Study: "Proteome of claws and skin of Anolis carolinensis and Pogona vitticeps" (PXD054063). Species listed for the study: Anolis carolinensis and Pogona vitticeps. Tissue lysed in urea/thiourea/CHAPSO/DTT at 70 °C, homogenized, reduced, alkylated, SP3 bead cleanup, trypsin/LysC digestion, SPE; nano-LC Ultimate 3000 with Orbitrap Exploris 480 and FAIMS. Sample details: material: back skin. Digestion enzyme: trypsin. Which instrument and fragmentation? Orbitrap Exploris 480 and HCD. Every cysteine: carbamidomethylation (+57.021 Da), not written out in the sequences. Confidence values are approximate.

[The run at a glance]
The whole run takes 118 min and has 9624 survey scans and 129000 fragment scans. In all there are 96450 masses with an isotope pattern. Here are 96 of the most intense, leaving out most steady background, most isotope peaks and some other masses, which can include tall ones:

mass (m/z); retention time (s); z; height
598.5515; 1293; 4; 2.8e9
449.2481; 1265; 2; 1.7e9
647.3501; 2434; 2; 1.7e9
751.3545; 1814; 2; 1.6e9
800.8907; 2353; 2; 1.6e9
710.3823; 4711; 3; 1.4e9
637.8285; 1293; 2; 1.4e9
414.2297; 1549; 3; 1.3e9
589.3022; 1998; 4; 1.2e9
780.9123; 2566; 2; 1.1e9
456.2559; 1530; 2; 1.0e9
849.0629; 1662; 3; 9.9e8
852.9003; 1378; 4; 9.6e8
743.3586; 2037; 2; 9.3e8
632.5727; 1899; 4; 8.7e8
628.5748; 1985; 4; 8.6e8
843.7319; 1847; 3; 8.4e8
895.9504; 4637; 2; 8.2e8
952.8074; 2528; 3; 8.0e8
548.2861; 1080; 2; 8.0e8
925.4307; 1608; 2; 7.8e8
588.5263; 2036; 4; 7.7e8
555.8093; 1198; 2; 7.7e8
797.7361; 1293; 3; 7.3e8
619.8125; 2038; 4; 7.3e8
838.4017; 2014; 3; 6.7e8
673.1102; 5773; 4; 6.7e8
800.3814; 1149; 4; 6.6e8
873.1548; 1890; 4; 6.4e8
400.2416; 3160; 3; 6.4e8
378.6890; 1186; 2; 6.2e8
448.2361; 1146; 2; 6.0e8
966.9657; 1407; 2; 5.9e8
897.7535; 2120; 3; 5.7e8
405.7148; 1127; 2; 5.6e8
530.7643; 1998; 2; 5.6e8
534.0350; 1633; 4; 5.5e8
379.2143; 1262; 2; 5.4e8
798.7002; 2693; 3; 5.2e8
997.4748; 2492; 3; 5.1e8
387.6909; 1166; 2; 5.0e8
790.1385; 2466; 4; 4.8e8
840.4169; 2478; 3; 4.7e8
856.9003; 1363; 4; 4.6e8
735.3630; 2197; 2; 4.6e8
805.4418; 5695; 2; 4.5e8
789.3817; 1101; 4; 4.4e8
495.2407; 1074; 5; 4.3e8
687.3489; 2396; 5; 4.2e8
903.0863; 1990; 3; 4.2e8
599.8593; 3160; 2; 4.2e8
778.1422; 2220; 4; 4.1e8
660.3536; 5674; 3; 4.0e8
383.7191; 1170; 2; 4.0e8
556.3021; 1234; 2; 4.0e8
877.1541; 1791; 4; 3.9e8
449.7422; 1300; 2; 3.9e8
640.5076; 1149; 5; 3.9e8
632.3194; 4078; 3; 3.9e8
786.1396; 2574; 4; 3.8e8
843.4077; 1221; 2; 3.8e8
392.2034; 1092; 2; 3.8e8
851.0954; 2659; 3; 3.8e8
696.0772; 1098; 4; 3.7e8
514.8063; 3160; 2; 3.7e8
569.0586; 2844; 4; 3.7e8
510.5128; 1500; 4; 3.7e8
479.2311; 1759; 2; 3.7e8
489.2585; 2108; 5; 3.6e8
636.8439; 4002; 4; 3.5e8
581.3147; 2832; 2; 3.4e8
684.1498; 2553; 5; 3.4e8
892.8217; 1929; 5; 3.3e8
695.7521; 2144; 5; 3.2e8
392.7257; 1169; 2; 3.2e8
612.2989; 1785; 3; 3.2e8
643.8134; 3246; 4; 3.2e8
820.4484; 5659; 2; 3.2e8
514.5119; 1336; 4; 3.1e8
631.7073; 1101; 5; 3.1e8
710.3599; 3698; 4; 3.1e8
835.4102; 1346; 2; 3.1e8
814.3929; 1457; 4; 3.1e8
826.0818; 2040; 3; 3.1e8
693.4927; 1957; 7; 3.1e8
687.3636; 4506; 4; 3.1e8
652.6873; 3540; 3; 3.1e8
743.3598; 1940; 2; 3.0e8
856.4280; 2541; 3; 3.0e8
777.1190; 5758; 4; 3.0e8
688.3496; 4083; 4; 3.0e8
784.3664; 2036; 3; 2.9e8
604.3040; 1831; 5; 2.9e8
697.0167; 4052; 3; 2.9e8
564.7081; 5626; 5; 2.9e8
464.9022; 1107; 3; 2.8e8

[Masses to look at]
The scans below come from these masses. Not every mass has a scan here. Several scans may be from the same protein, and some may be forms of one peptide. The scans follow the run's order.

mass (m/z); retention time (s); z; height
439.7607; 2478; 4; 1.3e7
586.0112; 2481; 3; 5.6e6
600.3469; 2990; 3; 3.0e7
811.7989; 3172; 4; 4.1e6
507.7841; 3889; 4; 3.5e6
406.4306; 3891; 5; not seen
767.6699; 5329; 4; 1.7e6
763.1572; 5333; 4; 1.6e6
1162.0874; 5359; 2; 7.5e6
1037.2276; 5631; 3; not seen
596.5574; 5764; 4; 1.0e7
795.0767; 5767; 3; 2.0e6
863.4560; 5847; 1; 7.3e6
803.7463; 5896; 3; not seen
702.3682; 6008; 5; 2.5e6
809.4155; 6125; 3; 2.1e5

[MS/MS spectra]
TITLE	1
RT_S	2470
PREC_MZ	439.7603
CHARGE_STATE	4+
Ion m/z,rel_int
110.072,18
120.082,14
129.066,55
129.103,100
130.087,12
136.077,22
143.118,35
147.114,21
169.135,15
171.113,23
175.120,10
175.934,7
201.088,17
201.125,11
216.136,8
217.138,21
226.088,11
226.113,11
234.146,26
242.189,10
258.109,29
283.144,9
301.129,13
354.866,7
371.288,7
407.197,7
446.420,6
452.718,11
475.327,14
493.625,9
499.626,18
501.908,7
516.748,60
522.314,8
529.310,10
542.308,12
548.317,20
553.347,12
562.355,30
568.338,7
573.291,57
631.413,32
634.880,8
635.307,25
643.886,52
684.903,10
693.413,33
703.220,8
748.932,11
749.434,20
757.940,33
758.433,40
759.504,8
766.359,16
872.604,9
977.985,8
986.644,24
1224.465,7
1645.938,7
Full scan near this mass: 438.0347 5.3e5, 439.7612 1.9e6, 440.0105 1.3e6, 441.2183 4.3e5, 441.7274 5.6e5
Ranked matches: {"IGAEVYHNLKGVIKSK": "firm, 99%"}
Annotation: y1 +K (147.114); y2 +S (234.146); y4 +IK (475.327); y6 +GV (631.413); y7 +K (759.504); y8 +L (872.604); y9 +N (986.644); y10^2 +H (562.355); y11^2 +Y (643.886); y12^2 +V (693.413); y13^2 +E (757.940); y14^3 +A (529.310); y15^3 +G (548.317); b2 +IG (171.113); y1-H2O (129.103); y1-NH3 (130.087); y2-H2O (216.136); y10-H2O^2 (553.347); y11-H2O^2 (634.880); y12-NH3^2 (684.903); y13-H2O^2 (748.932); y13-NH3^2 (749.434); a2 (143.118); internal GA (129.066); internal AE (201.088); internal LK (242.189); internal GAE (258.109); internal YH (301.129); H immonium (110.072); Y immonium (136.077)

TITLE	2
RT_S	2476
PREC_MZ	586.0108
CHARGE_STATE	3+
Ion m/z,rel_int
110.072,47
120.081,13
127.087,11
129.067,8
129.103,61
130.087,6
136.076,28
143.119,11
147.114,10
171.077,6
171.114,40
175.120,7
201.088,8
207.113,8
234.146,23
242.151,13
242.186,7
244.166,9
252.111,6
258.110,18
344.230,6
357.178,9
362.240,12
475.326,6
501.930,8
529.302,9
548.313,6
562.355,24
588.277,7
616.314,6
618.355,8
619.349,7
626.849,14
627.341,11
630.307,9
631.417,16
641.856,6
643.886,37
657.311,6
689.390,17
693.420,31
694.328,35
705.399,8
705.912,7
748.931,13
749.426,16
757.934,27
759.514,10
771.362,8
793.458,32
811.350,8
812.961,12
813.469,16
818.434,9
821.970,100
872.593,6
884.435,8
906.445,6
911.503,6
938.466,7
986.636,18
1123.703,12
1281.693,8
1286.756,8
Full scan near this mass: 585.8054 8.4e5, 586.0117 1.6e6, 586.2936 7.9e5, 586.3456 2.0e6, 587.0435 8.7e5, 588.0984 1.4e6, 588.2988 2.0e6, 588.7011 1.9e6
Same neutral mass as scan 1, at another charge and at about the same time. The peaks in common include scan 1's y7, y8, y9, y10^2, y11^2, y12^2, y13^2 and y15^3.
Ranked matches: {"IGAEVYHNLKGVIKSK": "firm, 99%"}
Annotation: y1 +K (147.114); y2 +S (234.146); y3 +K (362.240); y4 +I (475.326); y6 +GV (631.417); y7 +K (759.514); y8 +L (872.593); y9 +N (986.636); y10 +H (1123.703); y10^2 (562.355); y11 +Y (1286.756); y11^2 (643.886); y12^2 +V (693.420); y13^2 +E (757.934); y14^2 +A (793.458); y15^2 +G (821.970); y15^3 (548.313); b2 +IG (171.114); b3 +A (242.151); b8 (884.435); b12 (1281.693); y1-H2O (129.103); y1-NH3 (130.087); y3-H2O (344.230); y13-H2O^2 (748.931); y13-NH3^2 (749.426); y15-H2O^2 (812.961); y15-NH3^2 (813.469); b13-NH3^2 (689.390); a2 (143.119); internal GA (129.067); internal AE (201.088); internal LK (242.186); internal HN (252.111); internal GAE (258.110); internal GAEV (357.178); H immonium (110.072); Y immonium (136.076)

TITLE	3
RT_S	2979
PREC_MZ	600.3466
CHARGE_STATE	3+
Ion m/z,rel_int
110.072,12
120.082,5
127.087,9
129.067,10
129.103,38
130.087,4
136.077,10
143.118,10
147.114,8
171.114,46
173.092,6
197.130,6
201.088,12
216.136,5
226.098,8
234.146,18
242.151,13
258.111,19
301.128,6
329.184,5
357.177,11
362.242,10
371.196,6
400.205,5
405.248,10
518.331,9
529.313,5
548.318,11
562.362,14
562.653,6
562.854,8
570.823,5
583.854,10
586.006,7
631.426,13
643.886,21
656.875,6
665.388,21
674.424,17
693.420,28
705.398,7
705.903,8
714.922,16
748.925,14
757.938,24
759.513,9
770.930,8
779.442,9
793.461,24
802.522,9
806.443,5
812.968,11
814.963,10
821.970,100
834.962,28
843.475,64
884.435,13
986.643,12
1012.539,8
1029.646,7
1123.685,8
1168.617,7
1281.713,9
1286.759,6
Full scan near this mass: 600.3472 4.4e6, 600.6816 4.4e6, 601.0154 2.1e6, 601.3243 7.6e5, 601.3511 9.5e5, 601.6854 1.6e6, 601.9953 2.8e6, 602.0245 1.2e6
Relative to scan 1, this peptide measures about 43.01 Da heavier. Shared peaks include scan 1's b2, y1 and y2. Shifted by that mass, divided by the ion's charge: that scan's y4 to 518.331, y6 to 674.424, y7 to 802.522, y9 to 1029.646, y10^2 to 583.854.
Ranked matches: {"IGAEVYHNLKGVIK[+43.0058]SK": "fair, 80%"}
Annotation: y1 +K (147.114); y2 +S (234.146); y3 +K[+43.0058] (405.248); y4 +I (518.331); y6 +GV (674.424); y7 +K (802.522); y9 +NL (1029.646); y10^2 +H (583.854); y11^2 +Y (665.388); y12^2 +V (714.922); y13^2 +E (779.442); y14^2 +A (814.963); y15^2 +G (843.475); y15^3 (562.653); b2 +IG (171.114); b3 +A (242.151); b4 +E (371.196); b8 (884.435); b12 (1281.713); y1-H2O (129.103); y1-NH3 (130.087); y2-H2O (216.136); y11-NH3^2 (656.875); y13-NH3^2 (770.930); y14-NH3^2 (806.443); y15-NH3^2 (834.962); a2 (143.118); internal GA (129.067); internal AE-CO (173.092); internal AE (201.088); internal GAE (258.111); internal GAEV (357.177); H immonium (110.072); Y immonium (136.077)

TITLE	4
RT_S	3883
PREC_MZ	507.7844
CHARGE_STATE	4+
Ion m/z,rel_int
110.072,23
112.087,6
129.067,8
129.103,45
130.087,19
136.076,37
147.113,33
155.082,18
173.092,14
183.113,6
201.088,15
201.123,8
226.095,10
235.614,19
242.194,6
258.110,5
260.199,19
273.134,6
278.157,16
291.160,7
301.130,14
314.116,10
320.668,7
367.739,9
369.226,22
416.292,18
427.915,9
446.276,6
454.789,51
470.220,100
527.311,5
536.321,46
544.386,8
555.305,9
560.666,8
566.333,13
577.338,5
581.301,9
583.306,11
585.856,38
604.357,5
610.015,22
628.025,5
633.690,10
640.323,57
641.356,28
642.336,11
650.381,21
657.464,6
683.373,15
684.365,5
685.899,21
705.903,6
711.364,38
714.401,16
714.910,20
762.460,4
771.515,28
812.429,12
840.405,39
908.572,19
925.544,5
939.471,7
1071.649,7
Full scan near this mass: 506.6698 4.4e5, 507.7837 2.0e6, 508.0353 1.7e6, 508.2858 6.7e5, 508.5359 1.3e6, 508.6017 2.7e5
Ranked matches: {"EAMRIGAEVYHNLKGVIK": "firm, 99%"}
Annotation: y1 +K (147.113); y2 +I (260.199); y4 +GV (416.292); y5 +K (544.386); y6 +L (657.464); y7 +N (771.515); y8 +H (908.572); y8^2 (454.789); y9 +Y (1071.649); y9^2 (536.321); y10^2 +V (585.856); y11^2 +E (650.381); y12^2 +A (685.899); y13^2 +G (714.401); y15^3 +RI (566.333); y16^3 +M (610.015); y17^3 +A (633.690); b2 +EA (201.088); y1-H2O (129.103); y1-NH3 (130.087); y8-NH3^2 (446.276); y10-NH3^2 (577.338); y13-NH3^2 (705.903); b3-H2O (314.116); b4-H2O (470.220); b4-H2O^2 (235.614); b5-H2O (583.306); b6-H2O (640.323); b6-H2O^2 (320.668); b7-H2O (711.364); b8-H2O (840.405); b9-H2O (939.471); a2 (173.092); internal GA (129.067); internal GAE (258.110); internal YH-CO (273.134); internal YH (301.130); H immonium (110.072); R-NH3 immonium (112.087); Y immonium (136.076)

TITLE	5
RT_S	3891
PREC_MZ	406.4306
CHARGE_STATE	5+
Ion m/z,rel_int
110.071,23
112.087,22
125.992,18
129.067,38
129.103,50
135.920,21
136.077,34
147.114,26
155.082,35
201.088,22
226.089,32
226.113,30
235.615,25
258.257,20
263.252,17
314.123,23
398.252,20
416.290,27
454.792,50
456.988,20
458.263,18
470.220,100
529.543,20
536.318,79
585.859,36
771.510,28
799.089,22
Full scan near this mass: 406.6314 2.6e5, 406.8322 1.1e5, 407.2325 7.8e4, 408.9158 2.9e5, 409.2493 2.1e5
The same neutral mass as scan 4, in a different charge state and at about the same time. Recurring here: scan 4's b2, y1, y4, y7, y8^2, y9^2 and y10^2.
Ranked matches: {"EAMRIGAEVYHNLKGVIK": "good, 90%"}
Annotation: y1 +K (147.114); y4 +GVI (416.290); y7 +NLK (771.510); y8^2 +H (454.792); y9^2 +Y (536.318); y10^2 +V (585.859); b2 +EA (201.088); y1-H2O (129.103); b3-H2O (314.123); b4-H2O (470.220); b4-H2O^2 (235.615); internal GA (129.067); internal RIGA (398.252); H immonium (110.071); R-NH3 immonium (112.087); Y immonium (136.077)

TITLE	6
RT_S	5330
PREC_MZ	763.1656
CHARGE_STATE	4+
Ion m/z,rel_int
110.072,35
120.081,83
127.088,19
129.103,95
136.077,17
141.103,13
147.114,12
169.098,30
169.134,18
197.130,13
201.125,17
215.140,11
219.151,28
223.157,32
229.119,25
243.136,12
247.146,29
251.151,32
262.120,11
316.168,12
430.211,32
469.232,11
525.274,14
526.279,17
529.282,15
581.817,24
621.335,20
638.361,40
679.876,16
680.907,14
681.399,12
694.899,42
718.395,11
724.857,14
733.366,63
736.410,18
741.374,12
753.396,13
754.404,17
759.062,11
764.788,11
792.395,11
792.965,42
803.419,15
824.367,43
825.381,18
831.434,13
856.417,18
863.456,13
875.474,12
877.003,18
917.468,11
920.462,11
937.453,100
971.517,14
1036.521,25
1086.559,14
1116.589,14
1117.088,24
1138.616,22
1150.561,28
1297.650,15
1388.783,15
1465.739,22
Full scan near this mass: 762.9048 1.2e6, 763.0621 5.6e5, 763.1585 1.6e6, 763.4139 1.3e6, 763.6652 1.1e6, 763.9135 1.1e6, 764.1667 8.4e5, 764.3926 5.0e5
Ranked matches: {"HIADLAGNKELILPVPAFNVIN[-17.0265]GGSHAGNK": "tentative, 60%", "HIADLAGNKELILPVPAFNVINGGSHAGN[-17.0265]K": "speculative, 10%"}
Annotation (best match): y1 +K (147.114); y5 (526.279); y9 (824.367); y10 +I (937.453); y10^2 (469.232); y11 +V (1036.521); y12 +N (1150.561); y13 +F (1297.650); y15 +PA (1465.739); y15^2 (733.366); y17^2 +PV (831.434); y29^3 (971.517); b2 +HI (251.151); b6 (621.335); b8 +GN (792.395); b10^2 +KE (525.274); b11^2 +L (581.817); b12^2 +I (638.361); b13 +L (1388.783); b13^2 (694.899); b15^2 +PV (792.965); b17^2 +PA (877.003); y1-H2O (129.103); y15-NH3^2 (724.857); a2 (223.157); internal PA-CO (141.103); internal PA (169.098); internal PV-CO (169.134); internal PV (197.130); internal DL-CO (201.125); internal EL-CO (215.140); internal DL (229.119); internal EL (243.136); internal FN (262.120); internal PAF (316.168); internal PAFN (430.211); internal PAFNV (529.282); H immonium (110.072); F immonium (120.081)

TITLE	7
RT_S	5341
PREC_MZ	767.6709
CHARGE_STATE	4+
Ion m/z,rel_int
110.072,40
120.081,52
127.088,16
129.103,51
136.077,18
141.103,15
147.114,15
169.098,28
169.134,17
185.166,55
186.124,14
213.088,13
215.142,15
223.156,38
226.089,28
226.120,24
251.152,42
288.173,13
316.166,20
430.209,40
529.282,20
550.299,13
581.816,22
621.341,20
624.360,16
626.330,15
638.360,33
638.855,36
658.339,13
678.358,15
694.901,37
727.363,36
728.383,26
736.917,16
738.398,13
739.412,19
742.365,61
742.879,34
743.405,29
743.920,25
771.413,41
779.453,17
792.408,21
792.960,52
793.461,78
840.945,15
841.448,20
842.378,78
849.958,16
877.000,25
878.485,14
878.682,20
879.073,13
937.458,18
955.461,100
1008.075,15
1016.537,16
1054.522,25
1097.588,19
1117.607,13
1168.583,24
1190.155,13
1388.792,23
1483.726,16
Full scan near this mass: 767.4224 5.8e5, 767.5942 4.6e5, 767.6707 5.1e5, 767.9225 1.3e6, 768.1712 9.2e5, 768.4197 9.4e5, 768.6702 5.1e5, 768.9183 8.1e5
Ranked matches: {"HIADLAGNKELILPVPAFNVIN[+0.9840]GGSHAGNK": "good, 95%"}
Annotation: y1 +K (147.114); y9 (842.378); y10 +I (955.461); y11 +V (1054.522); y12 +N (1168.583); y15 +PAF (1483.726); y15^2 (742.365); b2 +HI (251.152); b5 +ADL (550.299); b6 +A (621.341); b7 +G (678.358); b8 +N (792.408); b11^2 +KEL (581.816); b12^2 +I (638.360); b13 +L (1388.792); b13^2 (694.901); b15^2 +PV (792.960); b17^2 +PA (877.000); y1-H2O (129.103); y10-H2O (937.458); a2 (223.156); internal PA-CO (141.103); internal PA (169.098); internal PAF (316.166); internal PAFN (430.209); internal PAFNV (529.282); internal PVPAFN (626.330); H immonium (110.072); F immonium (120.081); b15^2+i (793.461)

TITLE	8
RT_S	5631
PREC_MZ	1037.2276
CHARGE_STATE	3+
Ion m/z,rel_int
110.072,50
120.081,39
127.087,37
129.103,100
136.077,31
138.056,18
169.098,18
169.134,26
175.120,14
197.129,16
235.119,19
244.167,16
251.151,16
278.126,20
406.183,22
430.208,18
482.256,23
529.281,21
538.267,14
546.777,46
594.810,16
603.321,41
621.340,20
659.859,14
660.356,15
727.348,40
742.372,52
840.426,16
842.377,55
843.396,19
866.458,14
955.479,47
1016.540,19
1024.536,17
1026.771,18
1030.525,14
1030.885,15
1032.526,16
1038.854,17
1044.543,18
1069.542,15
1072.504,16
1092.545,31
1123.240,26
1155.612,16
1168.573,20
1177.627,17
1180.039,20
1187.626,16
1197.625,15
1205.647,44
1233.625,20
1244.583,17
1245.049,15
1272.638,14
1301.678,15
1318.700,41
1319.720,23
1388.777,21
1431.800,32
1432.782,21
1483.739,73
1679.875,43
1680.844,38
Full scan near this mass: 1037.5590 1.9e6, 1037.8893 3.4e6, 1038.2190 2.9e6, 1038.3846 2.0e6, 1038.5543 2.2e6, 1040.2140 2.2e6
Ranked matches: {"HIADLAGNK[+43.0058]ELILPVPAFNVINGGSHAGNK": "tentative, 40%"}
Annotation: y8 (727.348); b2 +HI (251.151); b6 (621.340); b9^2 +GNK[+43.0058] (482.256); b10 +E (1092.545); b10^2 (546.777); b11 +L (1205.647); b11^2 (603.321); b12 +I (1318.700); b12^2 (659.859); b13 +L (1431.800); y1-H2O (129.103); b7-H2O (660.356); b10-NH3^2 (538.267); b11-H2O (1187.626); b11-NH3^2 (594.810); b12-NH3 (1301.678); internal PAFN (430.208); internal PAFNV (529.281); H immonium (110.072); F immonium (120.081)

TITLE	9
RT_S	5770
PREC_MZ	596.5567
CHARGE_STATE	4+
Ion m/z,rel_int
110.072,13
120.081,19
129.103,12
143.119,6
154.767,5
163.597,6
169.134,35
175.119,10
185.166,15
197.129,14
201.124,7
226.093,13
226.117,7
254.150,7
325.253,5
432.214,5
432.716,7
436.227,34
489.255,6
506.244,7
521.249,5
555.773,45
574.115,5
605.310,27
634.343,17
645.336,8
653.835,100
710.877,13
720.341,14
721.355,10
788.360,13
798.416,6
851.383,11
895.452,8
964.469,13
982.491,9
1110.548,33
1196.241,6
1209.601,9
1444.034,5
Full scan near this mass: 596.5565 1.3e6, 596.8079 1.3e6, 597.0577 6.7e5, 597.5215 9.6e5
Ranked matches: {"LAMQEFMILPVGASNFKEAMR": "firm, 99%"}
Annotation: y1 +R (175.119); y4 +EAM (506.244); y5 +K (634.343); y7 +NF (895.452); y8 +S (982.491); y10 +GA (1110.548); y10^2 (555.773); y11 +V (1209.601); y11^2 (605.310); y12^2 +P (653.835); y12^3 (436.227); b6 (720.341); b7 +M (851.383); b8 +I (964.469); y12-NH3^2 (645.336); internal PV-CO (169.134); internal PV (197.129); internal PVG (254.150); internal EFMI (521.249); F immonium (120.081)

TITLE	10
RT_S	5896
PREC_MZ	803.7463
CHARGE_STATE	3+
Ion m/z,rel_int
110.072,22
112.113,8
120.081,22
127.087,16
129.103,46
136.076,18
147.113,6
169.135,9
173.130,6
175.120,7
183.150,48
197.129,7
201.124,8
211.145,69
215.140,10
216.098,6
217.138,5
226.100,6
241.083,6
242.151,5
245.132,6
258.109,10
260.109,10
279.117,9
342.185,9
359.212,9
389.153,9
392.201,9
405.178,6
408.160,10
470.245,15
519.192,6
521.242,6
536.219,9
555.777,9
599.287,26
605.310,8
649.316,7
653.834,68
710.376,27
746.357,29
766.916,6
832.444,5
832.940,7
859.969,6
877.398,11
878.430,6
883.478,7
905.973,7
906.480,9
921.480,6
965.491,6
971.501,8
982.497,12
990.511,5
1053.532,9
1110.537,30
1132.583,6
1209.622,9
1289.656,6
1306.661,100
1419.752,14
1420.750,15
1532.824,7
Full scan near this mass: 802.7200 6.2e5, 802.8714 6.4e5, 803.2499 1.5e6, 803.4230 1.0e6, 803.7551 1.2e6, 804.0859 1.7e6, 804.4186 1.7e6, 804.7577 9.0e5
Compared with scan 9, this peptide measures about 26.02 Da heavier. The peaks in common include that scan's y1, y10, y10^2, y11, y11^2 and y12^2. Shifted by that mass: scan 9's b6 to 746.357, b7 to 877.398.
Ranked matches: {"[+26.0157]-LAMQEFMILPVGASNFKEAMR": "good, 85%"}
Annotation: y1 +R (175.120); y9 (1053.532); y10 +G (1110.537); y10^2 (555.777); y11 +V (1209.622); y11^2 (605.310); y12 +P (1306.661); y12^2 (653.834); y13 +L (1419.752); y13^2 (710.376); y14 +I (1532.824); y14^2 (766.916); y15^2 +M (832.444); y16^2 +F (905.973); b2 +[+26.0157]-LA (211.145); b3 +M (342.185); b4 +Q (470.245); b5 +E (599.287); b6 +F (746.357); b7 +M (877.398); y7-NH3 (878.430); a1 (112.113); a2 (183.150); internal PV-CO (169.135); internal PV (197.129); internal GAS (216.098); internal MI-CO (217.138); internal MI (245.132); internal QE (258.109); internal MQ (260.109); internal FM (279.117); internal MQE (389.153); internal FMI (392.201); internal QEF (405.178); internal EFM (408.160); internal EFMI (521.242); internal MQEF (536.219); F immonium (120.081); y15^2+i (832.940); y16^2+i (906.480); y13+i (1420.750)

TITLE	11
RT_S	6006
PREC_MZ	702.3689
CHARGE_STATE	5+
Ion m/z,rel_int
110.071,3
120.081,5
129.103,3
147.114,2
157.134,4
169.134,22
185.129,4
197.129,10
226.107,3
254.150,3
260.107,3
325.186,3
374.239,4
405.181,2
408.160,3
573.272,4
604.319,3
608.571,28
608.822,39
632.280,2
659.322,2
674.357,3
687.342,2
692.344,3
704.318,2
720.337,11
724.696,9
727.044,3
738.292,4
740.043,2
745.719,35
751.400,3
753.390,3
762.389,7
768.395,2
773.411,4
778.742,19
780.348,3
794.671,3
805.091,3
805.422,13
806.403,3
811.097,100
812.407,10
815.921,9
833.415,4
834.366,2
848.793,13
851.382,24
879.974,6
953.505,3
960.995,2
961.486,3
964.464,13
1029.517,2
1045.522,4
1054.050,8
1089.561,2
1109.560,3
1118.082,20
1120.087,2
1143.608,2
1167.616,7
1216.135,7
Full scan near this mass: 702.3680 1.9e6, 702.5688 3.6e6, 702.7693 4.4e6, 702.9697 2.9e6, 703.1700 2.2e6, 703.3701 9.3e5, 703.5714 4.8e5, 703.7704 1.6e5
Compared with scan 9, this peptide measures about 1124.61 Da heavier. Shared peaks include scan 9's b6, b7 and b8. Shifted by that mass, divided by the ion's charge: scan 9's y10^2 to 1118.082 (y20^2 here), y11^2 to 1167.616 (y21^2 here), y12^2 to 1216.135 (y22^2 here), y12^3 to 811.097 (y22^3 here).
Ranked matches: {"LAMQEFMILPVGASNFKEAMRIGAEVYHNLK": "firm, 99%"}
Annotation: y1 +K (147.114); y3 +NL (374.239); y5 +YH (674.357); y10 (1143.608); y13^2 +AMR (751.400); y14^2 +E (815.921); y15^2 +K (879.974); y16^2 +F (953.505); y18^2 +SN (1054.050); y19^2 +A (1089.561); y20^2 +G (1118.082); y20^3 (745.719); y21^2 +V (1167.616); y21^3 (778.742); y22^2 +P (1216.135); y22^3 (811.097); y23^3 +L (848.793); b2 +LA (185.129); b5 +MQE (573.272); b6 +F (720.337); b7 +M (851.382); b8 +I (964.464); b28^3 (1045.522); y1-H2O (129.103); y20-NH3^2 (1109.560); b7-NH3 (834.366); a2 (157.134); a6 (692.344); internal PV-CO (169.134); internal PV (197.129); internal PVG (254.150); internal MQ (260.107); internal PVGA (325.186); internal QEF (405.181); internal EFM (408.160); H immonium (110.071); F immonium (120.081)

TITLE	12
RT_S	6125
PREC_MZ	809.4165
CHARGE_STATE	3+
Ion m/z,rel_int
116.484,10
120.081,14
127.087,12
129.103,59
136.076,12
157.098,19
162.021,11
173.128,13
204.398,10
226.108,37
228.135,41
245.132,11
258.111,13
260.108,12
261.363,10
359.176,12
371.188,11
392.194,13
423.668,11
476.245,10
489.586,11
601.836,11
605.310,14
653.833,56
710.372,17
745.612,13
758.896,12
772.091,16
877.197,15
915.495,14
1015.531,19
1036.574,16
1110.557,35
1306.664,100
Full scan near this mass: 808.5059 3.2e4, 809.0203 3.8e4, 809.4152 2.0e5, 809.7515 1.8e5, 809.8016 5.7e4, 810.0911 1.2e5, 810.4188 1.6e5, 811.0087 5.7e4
Ranked matches: {"[+43.0058]-LAMQEFMILPVGASNFKEAMR": "tentative, 40%"}
Annotation: y10 (1110.557); y11^2 +V (605.310); y12 +P (1306.664); y12^2 (653.833); y13^2 +L (710.372); b1 +[+43.0058]-L (157.098); b2 +A (228.135); b3 +M (359.176); a1 (129.103); internal MI (245.132); internal QE (258.111); internal MQ (260.108); F immonium (120.081)

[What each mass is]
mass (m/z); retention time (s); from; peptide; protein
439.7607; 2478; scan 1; IGAEVYHNLKGVIKSK; ENO3
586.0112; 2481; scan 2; IGAEVYHNLKGVIKSK; ENO3
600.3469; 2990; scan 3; IGAEVYHNLKGVIK[+43.0058]SK (uncertain); ENO3, if the peptide is right
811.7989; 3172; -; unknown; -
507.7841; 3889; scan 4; EAMRIGAEVYHNLKGVIK; ENO3
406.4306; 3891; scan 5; EAMRIGAEVYHNLKGVIK; ENO3
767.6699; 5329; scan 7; HIADLAGNKELILPVPAFNVIN[+0.9840]GGSHAGNK; ENO3
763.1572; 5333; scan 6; HIADLAGNKELILPVPAFNVIN[-17.0265]GGSHAGNK (uncertain); ENO3, if the peptide is right
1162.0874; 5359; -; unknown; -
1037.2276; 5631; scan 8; HIADLAGNK[+43.0058]ELILPVPAFNVINGGSHAGNK (only a guess); ENO3, if the peptide is right
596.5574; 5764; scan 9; LAMQEFMILPVGASNFKEAMR; ENO3
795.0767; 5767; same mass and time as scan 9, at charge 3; LAMQEFMILPVGASNFKEAMR; ENO3
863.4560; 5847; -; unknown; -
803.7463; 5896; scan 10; [+26.0157]-LAMQEFMILPVGASNFKEAMR; ENO3
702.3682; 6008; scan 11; LAMQEFMILPVGASNFKEAMRIGAEVYHNLK; ENO3
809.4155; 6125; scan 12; [+43.0058]-LAMQEFMILPVGASNFKEAMR (only a guess); ENO3, if the peptide is right

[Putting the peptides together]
- Scans 1, 2, 4, 5, 7, 9, 10 and 11: 5 peptides of Beta-enolase (ENO3, A0ABM5EJR9). These scans cover residues 133-199 of its 434 residues. Scans 3, 6, 8 and 12 may belong here too.